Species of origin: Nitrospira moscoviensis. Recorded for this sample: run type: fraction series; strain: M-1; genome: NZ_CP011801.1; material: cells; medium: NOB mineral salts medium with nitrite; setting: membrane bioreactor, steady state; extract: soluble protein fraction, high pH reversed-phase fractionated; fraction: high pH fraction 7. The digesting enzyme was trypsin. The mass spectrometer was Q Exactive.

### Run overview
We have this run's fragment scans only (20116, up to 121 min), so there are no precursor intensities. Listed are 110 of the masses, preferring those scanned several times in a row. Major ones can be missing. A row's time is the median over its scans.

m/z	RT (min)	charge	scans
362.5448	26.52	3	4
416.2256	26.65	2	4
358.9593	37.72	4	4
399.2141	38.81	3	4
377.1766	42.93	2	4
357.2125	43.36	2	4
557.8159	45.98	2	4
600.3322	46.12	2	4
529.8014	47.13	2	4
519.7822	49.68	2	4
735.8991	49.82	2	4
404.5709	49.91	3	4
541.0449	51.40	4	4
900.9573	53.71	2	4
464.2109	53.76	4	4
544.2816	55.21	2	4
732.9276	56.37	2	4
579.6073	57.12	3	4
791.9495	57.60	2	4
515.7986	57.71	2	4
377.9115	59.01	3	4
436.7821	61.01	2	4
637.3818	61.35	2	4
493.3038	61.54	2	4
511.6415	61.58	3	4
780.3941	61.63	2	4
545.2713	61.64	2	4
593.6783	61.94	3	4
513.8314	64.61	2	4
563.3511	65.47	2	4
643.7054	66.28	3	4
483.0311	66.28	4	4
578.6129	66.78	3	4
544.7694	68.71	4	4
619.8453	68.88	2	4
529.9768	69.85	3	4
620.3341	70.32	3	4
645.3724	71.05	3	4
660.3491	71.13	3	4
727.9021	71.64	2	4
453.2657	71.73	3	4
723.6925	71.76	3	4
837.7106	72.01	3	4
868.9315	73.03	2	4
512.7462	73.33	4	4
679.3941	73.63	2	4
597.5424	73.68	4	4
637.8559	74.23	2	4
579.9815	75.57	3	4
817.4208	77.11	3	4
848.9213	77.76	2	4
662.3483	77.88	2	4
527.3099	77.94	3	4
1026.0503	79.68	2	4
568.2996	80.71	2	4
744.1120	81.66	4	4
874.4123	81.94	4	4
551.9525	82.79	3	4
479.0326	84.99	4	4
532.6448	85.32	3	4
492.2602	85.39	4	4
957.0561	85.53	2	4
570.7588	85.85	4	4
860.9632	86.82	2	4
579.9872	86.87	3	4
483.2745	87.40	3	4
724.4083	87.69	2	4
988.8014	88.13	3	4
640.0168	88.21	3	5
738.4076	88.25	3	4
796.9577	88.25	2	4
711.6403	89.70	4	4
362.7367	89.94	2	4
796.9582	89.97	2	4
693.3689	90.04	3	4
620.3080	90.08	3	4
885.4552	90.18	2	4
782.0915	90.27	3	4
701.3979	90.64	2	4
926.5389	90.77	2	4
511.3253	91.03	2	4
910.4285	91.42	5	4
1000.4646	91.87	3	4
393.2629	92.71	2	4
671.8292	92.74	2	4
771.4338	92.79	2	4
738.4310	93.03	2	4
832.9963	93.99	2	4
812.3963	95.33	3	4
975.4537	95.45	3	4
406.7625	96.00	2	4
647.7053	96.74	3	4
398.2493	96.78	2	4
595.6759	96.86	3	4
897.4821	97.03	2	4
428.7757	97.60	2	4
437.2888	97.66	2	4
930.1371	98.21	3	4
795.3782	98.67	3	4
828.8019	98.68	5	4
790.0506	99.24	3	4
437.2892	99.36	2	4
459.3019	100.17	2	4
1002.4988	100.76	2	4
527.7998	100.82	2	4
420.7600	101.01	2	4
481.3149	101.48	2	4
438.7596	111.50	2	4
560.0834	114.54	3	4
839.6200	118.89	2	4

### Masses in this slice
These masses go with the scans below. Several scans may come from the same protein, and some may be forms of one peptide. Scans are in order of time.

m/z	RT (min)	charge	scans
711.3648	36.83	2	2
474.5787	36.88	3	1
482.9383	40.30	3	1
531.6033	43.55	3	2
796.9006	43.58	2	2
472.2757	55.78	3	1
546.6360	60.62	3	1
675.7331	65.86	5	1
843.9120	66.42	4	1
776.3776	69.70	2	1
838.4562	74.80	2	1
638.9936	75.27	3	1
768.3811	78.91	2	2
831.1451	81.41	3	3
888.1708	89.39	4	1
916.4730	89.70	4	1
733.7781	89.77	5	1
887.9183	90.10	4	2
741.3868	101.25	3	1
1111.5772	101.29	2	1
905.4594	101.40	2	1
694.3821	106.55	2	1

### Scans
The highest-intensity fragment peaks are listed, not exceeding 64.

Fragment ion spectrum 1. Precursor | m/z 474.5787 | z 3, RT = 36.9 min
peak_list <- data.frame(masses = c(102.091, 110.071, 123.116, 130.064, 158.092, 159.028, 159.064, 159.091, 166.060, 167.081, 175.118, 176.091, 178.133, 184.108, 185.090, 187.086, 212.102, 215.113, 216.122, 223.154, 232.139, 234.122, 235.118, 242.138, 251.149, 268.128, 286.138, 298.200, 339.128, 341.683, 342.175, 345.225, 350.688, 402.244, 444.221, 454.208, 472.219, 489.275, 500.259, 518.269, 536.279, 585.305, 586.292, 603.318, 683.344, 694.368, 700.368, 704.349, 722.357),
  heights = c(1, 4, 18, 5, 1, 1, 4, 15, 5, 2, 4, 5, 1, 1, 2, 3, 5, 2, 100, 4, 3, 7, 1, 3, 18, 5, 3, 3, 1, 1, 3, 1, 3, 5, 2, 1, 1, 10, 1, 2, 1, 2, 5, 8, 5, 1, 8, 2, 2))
Potential peptides:
  LHPSTWPNSGIGR (prob. 99%)
Protein: Putative octaheme cytochrome c (NITMOv2_1281, A0A0K2GA08)
Explained peaks:
* 110.071 = imm H
* 158.092 = y1-NH3
* 159.091 = imm W
* 175.118 = y1
* 215.113 = y2-NH3
* 223.154 = a2
* 232.139 = y2
* 251.149 = b2
* 268.128 = int. PST-H2O
* 286.138 = int. PST
* 341.683 = y7-H2O²⁺
* 342.175 = y7-NH3²⁺
* 345.225 = y3
* 350.688 = y7²⁺
* 402.244 = y4
* 472.219 = int. PSTW
* 489.275 = y5
* 518.269 = b5-H2O
* 536.279 = b5
* 585.305 = y6-H2O
* 586.292 = y11²⁺
* 603.318 = y6
* 683.344 = y7-NH3
* 694.368 = a6
* 700.368 = y7
* 704.349 = b6-H2O
* 722.357 = b6

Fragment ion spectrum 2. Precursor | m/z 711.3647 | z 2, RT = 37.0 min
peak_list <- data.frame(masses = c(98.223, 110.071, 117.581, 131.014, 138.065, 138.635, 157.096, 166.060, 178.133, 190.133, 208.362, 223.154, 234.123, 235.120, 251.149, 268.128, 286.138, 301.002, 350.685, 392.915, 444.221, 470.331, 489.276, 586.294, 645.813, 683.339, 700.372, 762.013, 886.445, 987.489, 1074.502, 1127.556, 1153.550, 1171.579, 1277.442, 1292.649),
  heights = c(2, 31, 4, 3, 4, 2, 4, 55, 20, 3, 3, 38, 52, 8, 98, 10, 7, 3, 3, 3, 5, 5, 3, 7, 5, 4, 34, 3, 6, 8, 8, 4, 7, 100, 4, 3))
The same neutral mass as scan 1, in a different charge state and at about the same time. Shared peaks include that scan's b2, y5, y7, y7²⁺ and y11²⁺.
Potential peptides:
  LHPSTWPNSGIGR (prob. 90%)
Protein: Putative octaheme cytochrome c (NITMOv2_1281, A0A0K2GA08)
Explained peaks:
* 110.071 = imm H
* 223.154 = a2
* 235.120 = int. HP
* 251.149 = b2
* 268.128 = int. PST-H2O
* 286.138 = int. PST
* 350.685 = y7²⁺
* 489.276 = y5
* 586.294 = y11²⁺
* 645.813 = y12-H2O²⁺
* 683.339 = y7-NH3
* 700.372 = y7
* 886.445 = y8
* 987.489 = y9
* 1171.579 = y11

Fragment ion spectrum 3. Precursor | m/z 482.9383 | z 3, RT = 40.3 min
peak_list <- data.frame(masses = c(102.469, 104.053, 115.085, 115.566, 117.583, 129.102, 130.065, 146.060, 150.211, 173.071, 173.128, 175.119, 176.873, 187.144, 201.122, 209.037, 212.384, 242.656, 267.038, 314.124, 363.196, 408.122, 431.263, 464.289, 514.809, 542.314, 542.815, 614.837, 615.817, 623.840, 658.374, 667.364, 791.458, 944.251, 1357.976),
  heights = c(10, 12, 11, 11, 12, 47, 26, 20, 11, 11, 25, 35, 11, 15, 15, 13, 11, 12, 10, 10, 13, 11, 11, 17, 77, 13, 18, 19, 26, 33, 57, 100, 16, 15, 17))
Potential peptides:
  ISW[+31.9898]TLRPVVSTR (prob. 90%)
Protein: Putative octaheme cytochrome c (NITMOv2_1281, A0A0K2GA08)
Explained peaks:
* 173.128 = a2
* 175.119 = y1
* 201.122 = b2
* 363.196 = y3
* 464.289 = y8²⁺
* 514.809 = y9²⁺
* 542.815 = b9²⁺
* 614.837 = y10-H2O²⁺
* 623.840 = y10²⁺
* 667.364 = y11²⁺

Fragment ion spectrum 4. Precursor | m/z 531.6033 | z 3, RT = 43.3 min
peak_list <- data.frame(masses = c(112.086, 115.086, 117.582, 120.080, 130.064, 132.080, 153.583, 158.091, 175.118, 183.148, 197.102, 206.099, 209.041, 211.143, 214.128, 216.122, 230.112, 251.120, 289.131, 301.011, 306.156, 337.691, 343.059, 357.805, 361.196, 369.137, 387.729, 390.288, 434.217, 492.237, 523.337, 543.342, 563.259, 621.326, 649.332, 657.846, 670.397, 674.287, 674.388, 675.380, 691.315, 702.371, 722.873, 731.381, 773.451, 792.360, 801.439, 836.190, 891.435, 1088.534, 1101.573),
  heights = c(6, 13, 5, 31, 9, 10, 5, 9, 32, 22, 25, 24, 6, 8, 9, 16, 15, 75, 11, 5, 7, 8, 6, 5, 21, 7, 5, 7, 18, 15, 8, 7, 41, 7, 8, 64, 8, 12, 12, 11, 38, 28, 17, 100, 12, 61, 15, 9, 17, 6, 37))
Potential peptides:
  MFGRPIVTQEQMR (prob. 99%)
Protein: Hypoxanthine phosphoribosyltransferase (hpt, A0A0K2GBF0)
Explained peaks:
* 112.086 = imm R-NH3
* 120.080 = imm F
* 153.583 = y2²⁺
* 158.091 = y1-NH3
* 175.118 = y1
* 183.148 = int. PI-CO
* 211.143 = int. PI
* 214.128 = int. GR
* 230.112 = int. TQ
* 251.120 = a2
* 289.131 = y2-NH3
* 306.156 = y2
* 361.196 = int. FGR
* 434.217 = y3
* 492.237 = b4
* 563.259 = y4
* 649.332 = y11-NH3²⁺
* 657.846 = y11²⁺
* 674.287 = y5-NH3
* 691.315 = y5
* 702.371 = b6
* 722.873 = y12-NH3²⁺
* 731.381 = y12²⁺
* 792.360 = y6
* 801.439 = b7
* 891.435 = y7
* 1101.573 = y9

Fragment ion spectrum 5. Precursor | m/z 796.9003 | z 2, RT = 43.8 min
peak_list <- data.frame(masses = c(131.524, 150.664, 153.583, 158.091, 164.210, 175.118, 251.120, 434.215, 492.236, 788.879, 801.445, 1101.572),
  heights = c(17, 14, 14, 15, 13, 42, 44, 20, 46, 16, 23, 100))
The same neutral mass as scan 4, in a different charge state and at about the same time. Shared peaks include that scan's b4, b7, y1, y3 and y9.
Potential peptides:
  MFGRPIVTQEQMR (prob. 90%)
Protein: Hypoxanthine phosphoribosyltransferase (hpt, A0A0K2GBF0)
Explained peaks:
* 158.091 = y1-NH3
* 175.118 = y1
* 251.120 = a2
* 434.215 = y3
* 492.236 = b4
* 801.445 = b7
* 1101.572 = y9

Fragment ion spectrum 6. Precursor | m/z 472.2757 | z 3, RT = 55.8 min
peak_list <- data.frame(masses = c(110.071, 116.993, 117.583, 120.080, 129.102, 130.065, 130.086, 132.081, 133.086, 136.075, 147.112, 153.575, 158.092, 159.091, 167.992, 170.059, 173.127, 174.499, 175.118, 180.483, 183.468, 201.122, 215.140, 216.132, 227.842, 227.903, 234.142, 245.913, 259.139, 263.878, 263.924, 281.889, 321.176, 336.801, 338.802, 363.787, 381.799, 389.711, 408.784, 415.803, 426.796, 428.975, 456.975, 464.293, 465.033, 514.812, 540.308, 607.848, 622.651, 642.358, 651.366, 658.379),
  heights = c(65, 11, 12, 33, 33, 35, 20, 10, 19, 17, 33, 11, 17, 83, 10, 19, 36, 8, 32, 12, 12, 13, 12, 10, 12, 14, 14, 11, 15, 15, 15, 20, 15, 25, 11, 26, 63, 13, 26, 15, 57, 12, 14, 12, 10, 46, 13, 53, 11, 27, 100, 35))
Against scan 3, the neutral mass is about 31.99 Da lighter. The peaks in common include that scan's b2, y1, y8²⁺ and y9²⁺. Moved by the same mass, divided by the ion's charge: that scan's y10²⁺ to 607.848, y11²⁺ to 651.366.
Potential peptides:
  ISWTLRPVVSTR (prob. 99%)
Protein: Putative octaheme cytochrome c (NITMOv2_1281, A0A0K2GA08)
Explained peaks:
* 158.092 = y1-NH3
* 159.091 = imm W
* 173.127 = a2
* 175.118 = y1
* 201.122 = b2
* 259.139 = y2-NH3
* 464.293 = y8²⁺
* 514.812 = y9²⁺
* 607.848 = y10²⁺
* 642.358 = y11-H2O²⁺
* 651.366 = y11²⁺
* 658.379 = y6

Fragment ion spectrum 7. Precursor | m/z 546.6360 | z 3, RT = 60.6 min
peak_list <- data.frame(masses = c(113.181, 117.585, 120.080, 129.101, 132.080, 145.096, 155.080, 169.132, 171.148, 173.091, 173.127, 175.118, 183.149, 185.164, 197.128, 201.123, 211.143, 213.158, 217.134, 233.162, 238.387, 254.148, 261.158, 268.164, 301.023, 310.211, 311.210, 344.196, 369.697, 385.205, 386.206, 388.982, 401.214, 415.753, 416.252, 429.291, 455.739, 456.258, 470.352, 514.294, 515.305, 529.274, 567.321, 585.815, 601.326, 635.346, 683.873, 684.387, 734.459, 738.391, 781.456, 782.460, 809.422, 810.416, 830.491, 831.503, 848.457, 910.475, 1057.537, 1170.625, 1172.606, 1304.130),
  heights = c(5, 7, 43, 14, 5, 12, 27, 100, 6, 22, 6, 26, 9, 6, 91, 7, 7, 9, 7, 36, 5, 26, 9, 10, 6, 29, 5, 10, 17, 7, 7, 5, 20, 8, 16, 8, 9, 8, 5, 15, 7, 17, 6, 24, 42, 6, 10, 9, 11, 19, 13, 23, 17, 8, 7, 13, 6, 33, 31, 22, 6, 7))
Potential peptides:
  ATVPVLFTAHSLPER (prob. 99%)
Protein: Ferrochelatase (hemH, A0A0K2GAC0)
Explained peaks:
* 120.080 = imm F
* 145.096 = a2
* 155.080 = b2-H2O
* 169.132 = int. VP-CO
* 173.091 = b2
* 173.127 = int. TV-CO
* 175.118 = y1
* 183.149 = int. LP-CO
* 185.164 = int. VL-CO
* 197.128 = int. VP
* 201.123 = int. TV
* 211.143 = int. LP
* 213.158 = int. VL
* 233.162 = int. LF-CO
* 254.148 = b3-H2O
* 261.158 = int. LF
* 310.211 = int. PVL
* 369.697 = y6²⁺
* 401.214 = y3
* 455.739 = y8²⁺
* 514.294 = y4
* 529.274 = y9²⁺
* 585.815 = y10²⁺
* 601.326 = y5
* 635.346 = y11²⁺
* 683.873 = y12²⁺
* 738.391 = y6
* 809.422 = y7
* 910.475 = y8
* 1057.537 = y9
* 1170.625 = y10

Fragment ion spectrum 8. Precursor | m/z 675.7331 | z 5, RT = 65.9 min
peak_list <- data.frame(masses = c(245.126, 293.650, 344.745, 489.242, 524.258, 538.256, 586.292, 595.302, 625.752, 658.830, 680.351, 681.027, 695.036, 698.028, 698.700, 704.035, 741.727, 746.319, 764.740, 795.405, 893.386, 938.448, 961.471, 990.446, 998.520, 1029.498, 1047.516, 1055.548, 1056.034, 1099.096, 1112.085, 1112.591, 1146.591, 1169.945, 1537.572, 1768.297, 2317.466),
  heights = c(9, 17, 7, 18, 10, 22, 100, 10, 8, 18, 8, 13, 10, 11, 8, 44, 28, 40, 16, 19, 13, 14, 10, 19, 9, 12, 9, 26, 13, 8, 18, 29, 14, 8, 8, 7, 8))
Potential peptides:
  N[+0.9840]GRPHEFVHLQPARPISTALC[+57.0215]PFC[+57.0215]PGQER at M+2 (prob. 90%)
Protein: Galactose-1-phosphate uridylyltransferase (galT, A0A0K2GGP8)
Explained peaks:
* 245.126 = y4²⁺
* 293.650 = y5²⁺
* 489.242 = y4
* 538.256 = b9²⁺
* 586.292 = y5
* 658.830 = b11²⁺
* 680.351 = b18³⁺
* 704.035 = b19³⁺
* 741.727 = b20³⁺
* 746.319 = y6
* 893.386 = y7
* 938.448 = b8
* 990.446 = y8
* 1055.548 = b19²⁺
* 1112.085 = b20²⁺
* 1112.591 = b20²⁺+i

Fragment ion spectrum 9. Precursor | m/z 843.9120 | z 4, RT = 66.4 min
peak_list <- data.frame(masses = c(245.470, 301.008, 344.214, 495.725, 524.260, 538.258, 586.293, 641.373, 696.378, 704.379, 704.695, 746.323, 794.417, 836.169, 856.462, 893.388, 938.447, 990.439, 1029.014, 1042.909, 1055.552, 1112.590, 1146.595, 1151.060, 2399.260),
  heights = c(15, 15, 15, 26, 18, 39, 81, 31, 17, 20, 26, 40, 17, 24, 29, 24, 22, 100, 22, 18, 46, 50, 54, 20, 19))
Potential peptides:
  N[+0.9840]GRPHEFVHLQPARPISTALC[+57.0215]PFC[+57.0215]PGQER (prob. 75%)
Protein: Galactose-1-phosphate uridylyltransferase (galT, A0A0K2GGP8), if the peptide is right
Explained peaks:
* 495.725 = y8²⁺
* 538.258 = b9²⁺
* 586.293 = y5
* 746.323 = y6
* 893.388 = y7
* 938.447 = b8
* 990.439 = y8
* 1029.014 = y18²⁺
* 1055.552 = b19²⁺

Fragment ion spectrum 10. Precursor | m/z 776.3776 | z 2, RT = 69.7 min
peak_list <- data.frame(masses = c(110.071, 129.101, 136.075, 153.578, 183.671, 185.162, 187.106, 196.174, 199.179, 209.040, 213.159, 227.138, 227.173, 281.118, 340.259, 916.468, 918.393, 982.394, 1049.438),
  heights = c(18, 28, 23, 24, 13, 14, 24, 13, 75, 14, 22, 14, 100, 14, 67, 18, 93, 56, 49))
Potential peptides:
  LILVMPESMSM[+15.9949]ER (prob. 45%)
  LILVMPESM[+15.9949]SMER (prob. 40%)
The doubt is over which residue is modified.
Protein: cysteine synthase (cysK, A0A0K2GDY0)
Explained peaks, taking the likeliest candidate:
* 199.179 = a2
* 213.159 = int. LV
* 227.173 = b2
* 340.259 = b3
* 918.393 = y8-CH4SO
* 982.394 = y8
* 1049.438 = y9-CH4SO

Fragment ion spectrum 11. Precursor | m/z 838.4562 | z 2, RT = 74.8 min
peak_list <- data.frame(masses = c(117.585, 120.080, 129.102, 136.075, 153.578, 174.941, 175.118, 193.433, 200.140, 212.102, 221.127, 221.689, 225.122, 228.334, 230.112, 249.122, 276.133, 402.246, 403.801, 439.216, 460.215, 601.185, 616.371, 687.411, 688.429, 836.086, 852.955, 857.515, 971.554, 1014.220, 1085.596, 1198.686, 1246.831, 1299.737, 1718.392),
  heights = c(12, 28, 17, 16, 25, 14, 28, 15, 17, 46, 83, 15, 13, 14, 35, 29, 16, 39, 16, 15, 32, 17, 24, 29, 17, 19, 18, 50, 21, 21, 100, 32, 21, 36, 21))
Potential peptides:
  TFQTINNGLATLNIR (prob. 99%)
Protein: BNR repeat protein (NITMOv2_0429, A0A0K2G7F3)
Explained peaks:
* 120.080 = imm F
* 175.118 = y1
* 212.102 = int. QT-H2O
* 221.127 = a2
* 230.112 = int. QT
* 249.122 = b2
* 276.133 = int. FQ
* 402.246 = y3
* 460.215 = b4-H2O
* 616.371 = y5
* 687.411 = y6
* 857.515 = y8
* 971.554 = y9
* 1085.596 = y10
* 1198.686 = y11
* 1299.737 = y12

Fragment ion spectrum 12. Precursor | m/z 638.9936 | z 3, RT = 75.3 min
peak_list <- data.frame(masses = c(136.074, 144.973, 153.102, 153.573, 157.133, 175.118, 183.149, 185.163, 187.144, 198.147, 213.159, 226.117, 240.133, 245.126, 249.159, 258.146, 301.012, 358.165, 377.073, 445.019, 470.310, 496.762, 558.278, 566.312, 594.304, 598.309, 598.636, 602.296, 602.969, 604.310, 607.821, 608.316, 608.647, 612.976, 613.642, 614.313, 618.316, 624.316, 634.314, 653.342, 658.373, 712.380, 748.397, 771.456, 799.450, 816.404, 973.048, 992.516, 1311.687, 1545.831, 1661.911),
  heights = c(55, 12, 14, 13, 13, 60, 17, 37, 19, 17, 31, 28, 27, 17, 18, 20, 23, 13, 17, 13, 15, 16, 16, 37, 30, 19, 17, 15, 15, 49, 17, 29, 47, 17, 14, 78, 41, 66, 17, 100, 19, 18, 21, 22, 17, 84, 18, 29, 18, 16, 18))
Potential peptides: unidentified

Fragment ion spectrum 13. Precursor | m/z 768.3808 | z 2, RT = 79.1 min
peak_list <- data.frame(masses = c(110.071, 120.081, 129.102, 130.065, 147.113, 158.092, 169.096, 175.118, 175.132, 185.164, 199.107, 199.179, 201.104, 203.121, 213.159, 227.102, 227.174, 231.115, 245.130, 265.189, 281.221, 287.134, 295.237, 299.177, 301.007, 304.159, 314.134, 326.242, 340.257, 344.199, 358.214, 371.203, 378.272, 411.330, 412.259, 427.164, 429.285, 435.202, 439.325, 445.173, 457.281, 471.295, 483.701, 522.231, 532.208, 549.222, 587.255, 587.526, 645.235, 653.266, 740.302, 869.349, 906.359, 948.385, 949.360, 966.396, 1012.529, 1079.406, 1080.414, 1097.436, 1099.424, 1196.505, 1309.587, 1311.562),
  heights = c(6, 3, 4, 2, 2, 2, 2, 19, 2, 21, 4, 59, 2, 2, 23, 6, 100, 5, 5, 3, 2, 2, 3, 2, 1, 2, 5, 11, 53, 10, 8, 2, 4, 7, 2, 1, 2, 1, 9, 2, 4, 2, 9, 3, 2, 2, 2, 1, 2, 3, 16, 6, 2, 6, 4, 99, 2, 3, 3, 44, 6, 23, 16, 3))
Potential peptides:
  LILVMPESMSMER (prob. 99%)
Protein: cysteine synthase (cysK, A0A0K2GDY0)
Explained peaks:
* 158.092 = y1-NH3
* 175.118 = y1
* 185.164 = int. LV-CO
* 199.107 = int. PE-CO
* 199.179 = a2
* 203.121 = int. VM-CO
* 213.159 = int. LV
* 227.102 = int. PE
* 227.174 = b2
* 231.115 = int. VM
* 287.134 = y2-NH3
* 304.159 = y2
* 314.134 = int. PES
* 326.242 = int. ILV
* 340.257 = b3
* 344.199 = int. LVM
* 411.330 = a4
* 435.202 = y3
* 439.325 = b4
* 445.173 = int. MPES
* 457.281 = int. ILVM
* 483.701 = y8²⁺
* 522.231 = y4
* 549.222 = y9²⁺
* 653.266 = y5
* 740.302 = y6
* 869.349 = y7
* 948.385 = y8-H2O
* 966.396 = y8
* 1080.414 = y9-NH3
* 1097.436 = y9
* 1196.505 = y10
* 1309.587 = y11

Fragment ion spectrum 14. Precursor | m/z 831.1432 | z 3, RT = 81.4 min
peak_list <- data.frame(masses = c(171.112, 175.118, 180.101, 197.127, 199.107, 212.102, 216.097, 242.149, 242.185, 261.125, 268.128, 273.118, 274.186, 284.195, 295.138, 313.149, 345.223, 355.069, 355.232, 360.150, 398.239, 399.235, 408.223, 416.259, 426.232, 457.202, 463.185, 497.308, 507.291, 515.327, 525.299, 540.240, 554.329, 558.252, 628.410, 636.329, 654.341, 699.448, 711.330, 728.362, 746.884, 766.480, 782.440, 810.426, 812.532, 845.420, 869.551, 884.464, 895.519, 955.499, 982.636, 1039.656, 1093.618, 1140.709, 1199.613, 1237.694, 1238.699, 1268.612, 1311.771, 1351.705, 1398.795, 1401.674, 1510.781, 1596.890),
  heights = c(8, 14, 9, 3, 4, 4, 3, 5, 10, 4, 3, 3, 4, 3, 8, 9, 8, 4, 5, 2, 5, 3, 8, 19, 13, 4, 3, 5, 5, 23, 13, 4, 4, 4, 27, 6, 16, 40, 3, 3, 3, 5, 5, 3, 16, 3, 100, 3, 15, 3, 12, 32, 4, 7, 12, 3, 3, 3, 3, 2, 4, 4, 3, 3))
Potential peptides:
  LKPGGTIVEPTSGNTGIGLALVAAVR (prob. 99%)
Protein: cysteine synthase (cysK, A0A0K2GDY0)
Explained peaks:
* 171.112 = int. GI
* 175.118 = y1
* 199.107 = int. PT
* 212.102 = int. PGG
* 216.097 = int. NT
* 242.149 = int. GLA
* 242.185 = b2
* 273.118 = int. GNT
* 274.186 = y2
* 284.195 = int. IGL
* 313.149 = int. PGGT
* 345.223 = y3
* 355.232 = int. IGLA
* 360.150 = int. TSGN
* 399.235 = y4-NH3
* 416.259 = y4
* 426.232 = int. PGGTI
* 457.202 = int. PTSGN
* 515.327 = y5
* 525.299 = int. PGGTIV
* 554.329 = b6
* 558.252 = int. PTSGNT
* 628.410 = y6
* 699.448 = y7
* 746.884 = b16-NH3²⁺
* 766.480 = b8
* 812.532 = y8
* 869.551 = y9
* 895.519 = b9
* 982.636 = y10
* 1039.656 = y11
* 1093.618 = b11
* 1140.709 = y12
* 1311.771 = y14
* 1351.705 = b14
* 1398.795 = y15
* 1596.890 = y17

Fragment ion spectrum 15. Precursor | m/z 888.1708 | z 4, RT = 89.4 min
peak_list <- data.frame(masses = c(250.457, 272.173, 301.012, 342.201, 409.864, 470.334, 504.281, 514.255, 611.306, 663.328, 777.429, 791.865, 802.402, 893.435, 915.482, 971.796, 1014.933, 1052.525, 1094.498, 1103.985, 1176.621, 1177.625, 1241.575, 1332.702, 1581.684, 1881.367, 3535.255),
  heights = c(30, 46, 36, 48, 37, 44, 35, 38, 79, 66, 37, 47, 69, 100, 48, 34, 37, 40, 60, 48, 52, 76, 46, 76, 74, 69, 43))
Potential peptides:
  GSIKEAESILAQNPSYFMPDQFSNPANPAMHR at M+2 (prob. 85%)
Protein: cysteine synthase (cysK, A0A0K2GDY0)
Explained peaks:
* 514.255 = y4
* 611.306 = y5
* 802.402 = b8
* 893.435 = y8
* 915.482 = b9
* 1094.498 = y10
* 1103.985 = y19²⁺
* 1241.575 = y11

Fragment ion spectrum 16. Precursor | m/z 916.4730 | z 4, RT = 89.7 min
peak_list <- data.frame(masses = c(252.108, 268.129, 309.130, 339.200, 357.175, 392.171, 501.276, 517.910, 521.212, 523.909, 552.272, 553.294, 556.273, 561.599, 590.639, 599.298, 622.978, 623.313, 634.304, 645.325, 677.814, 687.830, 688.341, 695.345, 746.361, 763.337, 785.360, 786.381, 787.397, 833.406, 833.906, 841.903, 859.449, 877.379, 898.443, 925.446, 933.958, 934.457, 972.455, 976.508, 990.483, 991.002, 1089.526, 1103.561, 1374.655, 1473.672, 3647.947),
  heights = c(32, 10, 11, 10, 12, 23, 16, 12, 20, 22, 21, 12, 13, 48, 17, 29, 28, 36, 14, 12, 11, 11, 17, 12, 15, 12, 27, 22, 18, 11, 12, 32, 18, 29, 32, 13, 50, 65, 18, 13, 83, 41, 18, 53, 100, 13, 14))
Potential peptides:
  NHGAAAGATLEHSHSQLIALPIVPTSVINEIEGC[+57.0215]R (prob. 90%)
Protein: Galactose-1-phosphate uridylyltransferase (galT, A0A0K2GGP8)
Explained peaks:
* 252.108 = b2
* 309.130 = b3
* 357.175 = int. INE
* 392.171 = y3
* 521.212 = y4
* 523.909 = b16³⁺
* 561.599 = b17³⁺
* 599.298 = b18³⁺
* 622.978 = b19³⁺
* 623.313 = b19³⁺+i
* 634.304 = y5
* 677.814 = b14²⁺
* 687.830 = y12²⁺
* 763.337 = y6
* 785.360 = b16²⁺
* 841.903 = b17²⁺
* 877.379 = y7
* 898.443 = b18²⁺
* 925.446 = b19-NH3²⁺
* 933.958 = b19²⁺
* 934.457 = b19²⁺+i
* 972.455 = y8-H2O
* 1089.526 = y9
* 1374.655 = y12

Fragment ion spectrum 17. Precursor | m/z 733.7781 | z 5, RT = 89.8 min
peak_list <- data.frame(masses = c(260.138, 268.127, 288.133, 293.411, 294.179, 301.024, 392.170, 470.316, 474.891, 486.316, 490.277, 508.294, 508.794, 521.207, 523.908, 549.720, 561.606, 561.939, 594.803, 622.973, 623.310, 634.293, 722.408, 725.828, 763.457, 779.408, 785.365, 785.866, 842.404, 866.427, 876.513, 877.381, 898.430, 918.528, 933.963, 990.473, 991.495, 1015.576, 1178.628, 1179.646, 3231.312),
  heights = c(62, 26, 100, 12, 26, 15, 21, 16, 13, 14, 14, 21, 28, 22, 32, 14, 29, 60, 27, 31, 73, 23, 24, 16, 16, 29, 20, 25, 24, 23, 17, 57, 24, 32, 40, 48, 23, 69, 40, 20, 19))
Potential peptides:
  NHGAAAGATLEHSHSQLIALPIVPTSVINEIEGC[+57.0215]R at M+2 (prob. 90%)
Protein: Galactose-1-phosphate uridylyltransferase (galT, A0A0K2GGP8)
Explained peaks:
* 392.170 = y3
* 521.207 = y4
* 523.908 = b16³⁺
* 561.606 = b17³⁺
* 561.939 = b17³⁺+i
* 622.973 = b19³⁺
* 623.310 = b19³⁺+i
* 634.293 = y5
* 785.365 = b16²⁺
* 785.866 = b16²⁺+i
* 877.381 = y7
* 898.430 = b18²⁺
* 933.963 = b19²⁺
* 990.473 = y8

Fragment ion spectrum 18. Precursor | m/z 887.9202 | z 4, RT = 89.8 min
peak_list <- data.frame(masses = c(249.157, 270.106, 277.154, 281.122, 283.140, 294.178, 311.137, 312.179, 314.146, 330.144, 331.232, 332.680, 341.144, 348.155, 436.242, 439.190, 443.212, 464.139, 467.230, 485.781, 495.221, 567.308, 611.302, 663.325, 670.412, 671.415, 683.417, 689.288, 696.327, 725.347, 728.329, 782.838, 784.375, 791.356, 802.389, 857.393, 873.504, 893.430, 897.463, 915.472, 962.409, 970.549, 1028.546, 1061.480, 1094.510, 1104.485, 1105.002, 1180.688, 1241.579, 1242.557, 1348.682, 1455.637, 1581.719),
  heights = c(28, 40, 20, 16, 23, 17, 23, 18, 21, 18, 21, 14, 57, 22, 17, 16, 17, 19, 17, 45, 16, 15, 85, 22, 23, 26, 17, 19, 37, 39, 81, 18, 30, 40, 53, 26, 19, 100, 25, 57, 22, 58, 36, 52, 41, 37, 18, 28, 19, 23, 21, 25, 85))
Potential peptides:
  GSIKEAESILAQNPSYFMPDQFSNPANPAMHR at M+1 (prob. 85%)
Protein: cysteine synthase (cysK, A0A0K2GDY0)
Explained peaks:
* 283.140 = int. NPA
* 312.179 = y2
* 314.146 = int. AQN
* 330.144 = int. PSY-H2O
* 341.144 = int. PDQ
* 348.155 = int. PSY
* 443.212 = y3
* 495.221 = int. PSYF
* 611.302 = y5
* 689.288 = int. PDQFSN
* 725.347 = y6
* 782.838 = y14-NH3²⁺
* 784.375 = b8-H2O
* 791.356 = y14²⁺
* 802.389 = b8
* 893.430 = y8
* 897.463 = b9-H2O
* 915.472 = b9
* 1028.546 = b10
* 1094.510 = y10
* 1241.579 = y11
* 1581.719 = y14

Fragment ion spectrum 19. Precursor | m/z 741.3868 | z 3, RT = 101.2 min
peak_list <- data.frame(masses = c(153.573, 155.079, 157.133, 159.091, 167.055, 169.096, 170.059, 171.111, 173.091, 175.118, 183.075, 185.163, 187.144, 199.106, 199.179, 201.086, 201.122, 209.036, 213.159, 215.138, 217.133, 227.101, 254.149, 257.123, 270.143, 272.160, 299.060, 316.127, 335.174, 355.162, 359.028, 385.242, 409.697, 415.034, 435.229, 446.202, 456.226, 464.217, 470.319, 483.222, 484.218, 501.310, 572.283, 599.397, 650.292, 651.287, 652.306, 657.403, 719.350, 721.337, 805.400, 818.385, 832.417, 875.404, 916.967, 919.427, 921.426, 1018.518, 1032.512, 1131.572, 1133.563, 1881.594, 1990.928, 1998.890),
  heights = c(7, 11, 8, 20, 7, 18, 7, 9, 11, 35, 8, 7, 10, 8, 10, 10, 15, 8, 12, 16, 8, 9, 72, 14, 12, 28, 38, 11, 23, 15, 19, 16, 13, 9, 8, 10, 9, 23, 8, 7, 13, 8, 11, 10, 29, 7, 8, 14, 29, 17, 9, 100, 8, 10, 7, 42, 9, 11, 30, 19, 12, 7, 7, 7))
Potential peptides:
  ASLLSSYGAQLVLTPAWEGMK (prob. 99%)
Protein: cysteine synthase (cysK, A0A0K2GDY0)
Explained peaks:
* 159.091 = imm W
* 169.096 = int. PA
* 171.111 = int. TP-CO
* 185.163 = int. LV-CO
* 187.144 = int. LT-CO
* 199.106 = int. TP
* 201.122 = int. SL
* 213.159 = int. LV
* 215.138 = int. LT
* 254.149 = b3-H2O
* 257.123 = int. GAQ
* 270.143 = int. TPA
* 272.160 = b3
* 316.127 = int. WE
* 335.174 = y3
* 385.242 = b4
* 409.697 = y7²⁺
* 446.202 = y4-H2O
* 456.226 = int. TPAW
* 464.217 = y4
* 484.218 = int. PAWE
* 650.292 = y5
* 721.337 = y6
* 818.385 = y7
* 832.417 = y15²⁺
* 919.427 = y8
* 1032.512 = y9
* 1131.572 = y10

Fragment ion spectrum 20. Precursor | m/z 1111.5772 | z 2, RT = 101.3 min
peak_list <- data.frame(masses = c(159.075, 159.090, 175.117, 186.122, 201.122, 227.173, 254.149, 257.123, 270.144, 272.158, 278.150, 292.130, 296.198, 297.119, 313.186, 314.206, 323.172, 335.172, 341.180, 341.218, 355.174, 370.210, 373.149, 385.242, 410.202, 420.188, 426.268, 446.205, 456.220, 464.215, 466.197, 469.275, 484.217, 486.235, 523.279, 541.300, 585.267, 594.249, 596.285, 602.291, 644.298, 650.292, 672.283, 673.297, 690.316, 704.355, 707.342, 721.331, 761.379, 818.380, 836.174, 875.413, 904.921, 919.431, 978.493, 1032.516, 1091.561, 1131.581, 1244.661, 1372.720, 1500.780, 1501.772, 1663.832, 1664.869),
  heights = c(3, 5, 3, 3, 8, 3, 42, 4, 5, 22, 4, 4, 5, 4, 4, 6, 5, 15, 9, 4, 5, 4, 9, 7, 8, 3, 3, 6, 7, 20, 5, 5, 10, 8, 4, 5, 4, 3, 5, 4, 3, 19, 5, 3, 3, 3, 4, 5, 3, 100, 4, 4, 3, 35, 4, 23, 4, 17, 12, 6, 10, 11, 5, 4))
The same neutral mass as scan 19, in a different charge state and at about the same time. Recurring here: scan 19's y3, y4, y5, y6, y7, y8, y9 and y10.
Potential peptides:
  ASLLSSYGAQLVLTPAWEGMK (prob. 99%)
Protein: cysteine synthase (cysK, A0A0K2GDY0)
Explained peaks:
* 159.075 = b2
* 159.090 = imm W
* 201.122 = int. SL
* 227.173 = int. LL
* 254.149 = b3-H2O
* 257.123 = int. GAQ
* 270.144 = int. TPA
* 272.158 = b3
* 278.150 = y2
* 292.130 = int. YGA
* 296.198 = int. SLL-H2O
* 313.186 = int. AQL
* 314.206 = int. SLL
* 335.172 = y3
* 341.218 = int. QLV
* 355.174 = int. PAW
* 373.149 = int. WEG
* 385.242 = b4
* 420.188 = int. YGAQ
* 446.205 = y4-H2O
* 456.220 = int. TPAW
* 464.215 = y4
* 484.217 = int. PAWE
* 541.300 = b6-H2O
* 650.292 = y5
* 704.355 = b7-H2O
* 721.331 = y6
* 761.379 = b8-H2O
* 818.380 = y7
* 919.431 = y8
* 978.493 = b10
* 1032.516 = y9
* 1091.561 = b11
* 1131.581 = y10
* 1244.661 = y11
* 1372.720 = y12
* 1500.780 = y14
* 1501.772 = y14+i
* 1663.832 = y15

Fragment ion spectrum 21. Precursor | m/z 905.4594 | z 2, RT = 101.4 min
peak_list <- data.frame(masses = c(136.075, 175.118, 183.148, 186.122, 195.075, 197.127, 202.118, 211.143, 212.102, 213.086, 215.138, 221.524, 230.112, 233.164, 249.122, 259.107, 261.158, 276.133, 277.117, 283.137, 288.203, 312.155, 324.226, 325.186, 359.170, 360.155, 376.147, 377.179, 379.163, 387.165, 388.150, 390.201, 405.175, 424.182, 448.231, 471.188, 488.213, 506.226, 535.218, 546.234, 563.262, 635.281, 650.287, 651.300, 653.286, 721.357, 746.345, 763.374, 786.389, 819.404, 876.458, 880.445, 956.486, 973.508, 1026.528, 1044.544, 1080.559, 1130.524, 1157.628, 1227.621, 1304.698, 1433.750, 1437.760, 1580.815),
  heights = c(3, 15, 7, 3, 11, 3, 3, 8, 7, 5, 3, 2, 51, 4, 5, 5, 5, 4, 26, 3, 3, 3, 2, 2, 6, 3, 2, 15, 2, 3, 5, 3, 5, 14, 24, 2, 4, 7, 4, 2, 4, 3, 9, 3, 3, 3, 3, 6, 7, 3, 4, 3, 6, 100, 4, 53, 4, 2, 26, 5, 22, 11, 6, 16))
Potential peptides:
  TQFEFLAPILSDC[+57.0215]LR (prob. 99%)
Protein: Galactose-1-phosphate uridylyltransferase (galT, A0A0K2GGP8)
Explained peaks:
* 175.118 = y1
* 183.148 = int. PI-CO
* 202.118 = a2
* 211.143 = int. PI
* 212.102 = b2-H2O
* 213.086 = b2-NH3
* 230.112 = b2
* 233.164 = int. FL-CO
* 249.122 = int. FE-CO
* 259.107 = int. FE-H2O
* 261.158 = int. FL
* 276.133 = int. QF
* 277.117 = int. FE
* 288.203 = y2
* 324.226 = int. PIL
* 359.170 = b3-H2O
* 360.155 = b3-NH3
* 377.179 = b3
* 387.165 = int. QFE-H2O
* 390.201 = int. EFL
* 405.175 = int. QFE
* 424.182 = int. FEF
* 448.231 = y3
* 488.213 = b4-H2O
* 506.226 = b4
* 546.234 = y4-NH3
* 563.262 = y4
* 635.281 = b5-H2O
* 650.287 = y5
* 653.286 = b5
* 746.345 = y6-NH3
* 763.374 = y6
* 819.404 = b7-H2O
* 876.458 = y7
* 956.486 = y8-NH3
* 973.508 = y8
* 1026.528 = y9-H2O
* 1044.544 = y9
* 1157.628 = y10
* 1304.698 = y11
* 1433.750 = y12
* 1580.815 = y13

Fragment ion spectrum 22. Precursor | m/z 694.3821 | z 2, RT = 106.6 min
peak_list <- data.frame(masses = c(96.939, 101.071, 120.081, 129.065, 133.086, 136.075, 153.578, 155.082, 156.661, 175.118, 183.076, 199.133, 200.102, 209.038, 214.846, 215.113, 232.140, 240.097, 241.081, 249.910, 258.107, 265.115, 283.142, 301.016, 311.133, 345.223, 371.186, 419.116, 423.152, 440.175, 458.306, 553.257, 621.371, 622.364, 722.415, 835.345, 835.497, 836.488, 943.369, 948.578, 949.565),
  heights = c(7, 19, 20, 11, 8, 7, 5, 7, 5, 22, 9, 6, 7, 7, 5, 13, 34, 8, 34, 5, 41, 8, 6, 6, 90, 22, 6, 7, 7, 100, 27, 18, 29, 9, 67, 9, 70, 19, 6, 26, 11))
Potential peptides:
  [-17.0265]-QAQELLTYLLGR (prob. 99%)
Protein: Uncharacterized protein (NITMOv2_0388, A0A0K2G7H3)
Explained peaks:
* 101.071 = imm Q
* 136.075 = imm Y
* 155.082 = a2
* 175.118 = y1
* 183.076 = b2
* 200.102 = int. AQ
* 215.113 = y2-NH3
* 232.140 = y2
* 240.097 = int. QE-H2O
* 258.107 = int. QE
* 265.115 = int. TY
* 283.142 = a3
* 311.133 = b3
* 345.223 = y3
* 423.152 = b4-NH3
* 440.175 = b4
* 458.306 = y4
* 553.257 = b5
* 621.371 = y5
* 722.415 = y6
* 835.497 = y7
* 948.578 = y8

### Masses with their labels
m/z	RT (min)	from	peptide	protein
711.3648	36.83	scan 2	LHPSTWPNSGIGR	Putative octaheme cytochrome c (A0A0K2GA08)
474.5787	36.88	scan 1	LHPSTWPNSGIGR	Putative octaheme cytochrome c (A0A0K2GA08)
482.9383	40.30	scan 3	ISW[+31.9898]TLRPVVSTR	Putative octaheme cytochrome c (A0A0K2GA08)
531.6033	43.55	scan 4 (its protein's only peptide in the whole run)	MFGRPIVTQEQMR	hpt (rests on one peptide)
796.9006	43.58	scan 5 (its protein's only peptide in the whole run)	MFGRPIVTQEQMR	hpt (rests on one peptide)
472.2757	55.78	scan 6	ISWTLRPVVSTR	Putative octaheme cytochrome c (A0A0K2GA08)
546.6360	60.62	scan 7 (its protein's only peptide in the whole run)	ATVPVLFTAHSLPER	hemH (rests on one peptide)
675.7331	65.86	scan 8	N[+0.9840]GRPHEFVHLQPARPISTALC[+57.0215]PFC[+57.0215]PGQER at M+2	galT
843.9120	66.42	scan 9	N[+0.9840]GRPHEFVHLQPARPISTALC[+57.0215]PFC[+57.0215]PGQER (uncertain)	galT, if the peptide is right
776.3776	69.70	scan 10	LILVMPESMSM[+15.9949]ER (site uncertain)	cysK
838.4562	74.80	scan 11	TFQTINNGLATLNIR	BNR repeat protein (A0A0K2G7F3)
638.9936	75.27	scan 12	unknown	-
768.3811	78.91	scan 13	LILVMPESMSMER	cysK
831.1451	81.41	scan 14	LKPGGTIVEPTSGNTGIGLALVAAVR	cysK
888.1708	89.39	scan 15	GSIKEAESILAQNPSYFMPDQFSNPANPAMHR at M+2	cysK
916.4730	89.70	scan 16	NHGAAAGATLEHSHSQLIALPIVPTSVINEIEGC[+57.0215]R	galT
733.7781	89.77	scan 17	NHGAAAGATLEHSHSQLIALPIVPTSVINEIEGC[+57.0215]R at M+2	galT
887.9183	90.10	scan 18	GSIKEAESILAQNPSYFMPDQFSNPANPAMHR at M+1	cysK
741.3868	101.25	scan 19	ASLLSSYGAQLVLTPAWEGMK	cysK
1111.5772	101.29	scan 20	ASLLSSYGAQLVLTPAWEGMK	cysK
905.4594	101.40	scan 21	TQFEFLAPILSDC[+57.0215]LR	galT
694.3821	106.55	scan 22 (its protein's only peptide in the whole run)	[-17.0265]-QAQELLTYLLGR	Uncharacterized protein (A0A0K2G7H3) (rests on one peptide)

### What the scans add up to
- Scans 1, 2, 3 and 6: 2 peptides of Putative octaheme cytochrome c (NITMOv2_1281, A0A0K2GA08). These scans cover residues 187-199 and 301-312 of its 474 residues.
- Scans 8, 16, 17 and 21: 3 peptides of Galactose-1-phosphate uridylyltransferase (galT, A0A0K2GGP8). These scans cover residues 21-49, 154-188 and 251-265 of its 334 residues. Scan 9 may belong here too.
- Scans 10, 13, 14, 15, 18, 19 and 20: 4 peptides of cysteine synthase (cysK, A0A0K2GDY0). These scans cover residues 63-88 and 92-157 of its 309 residues.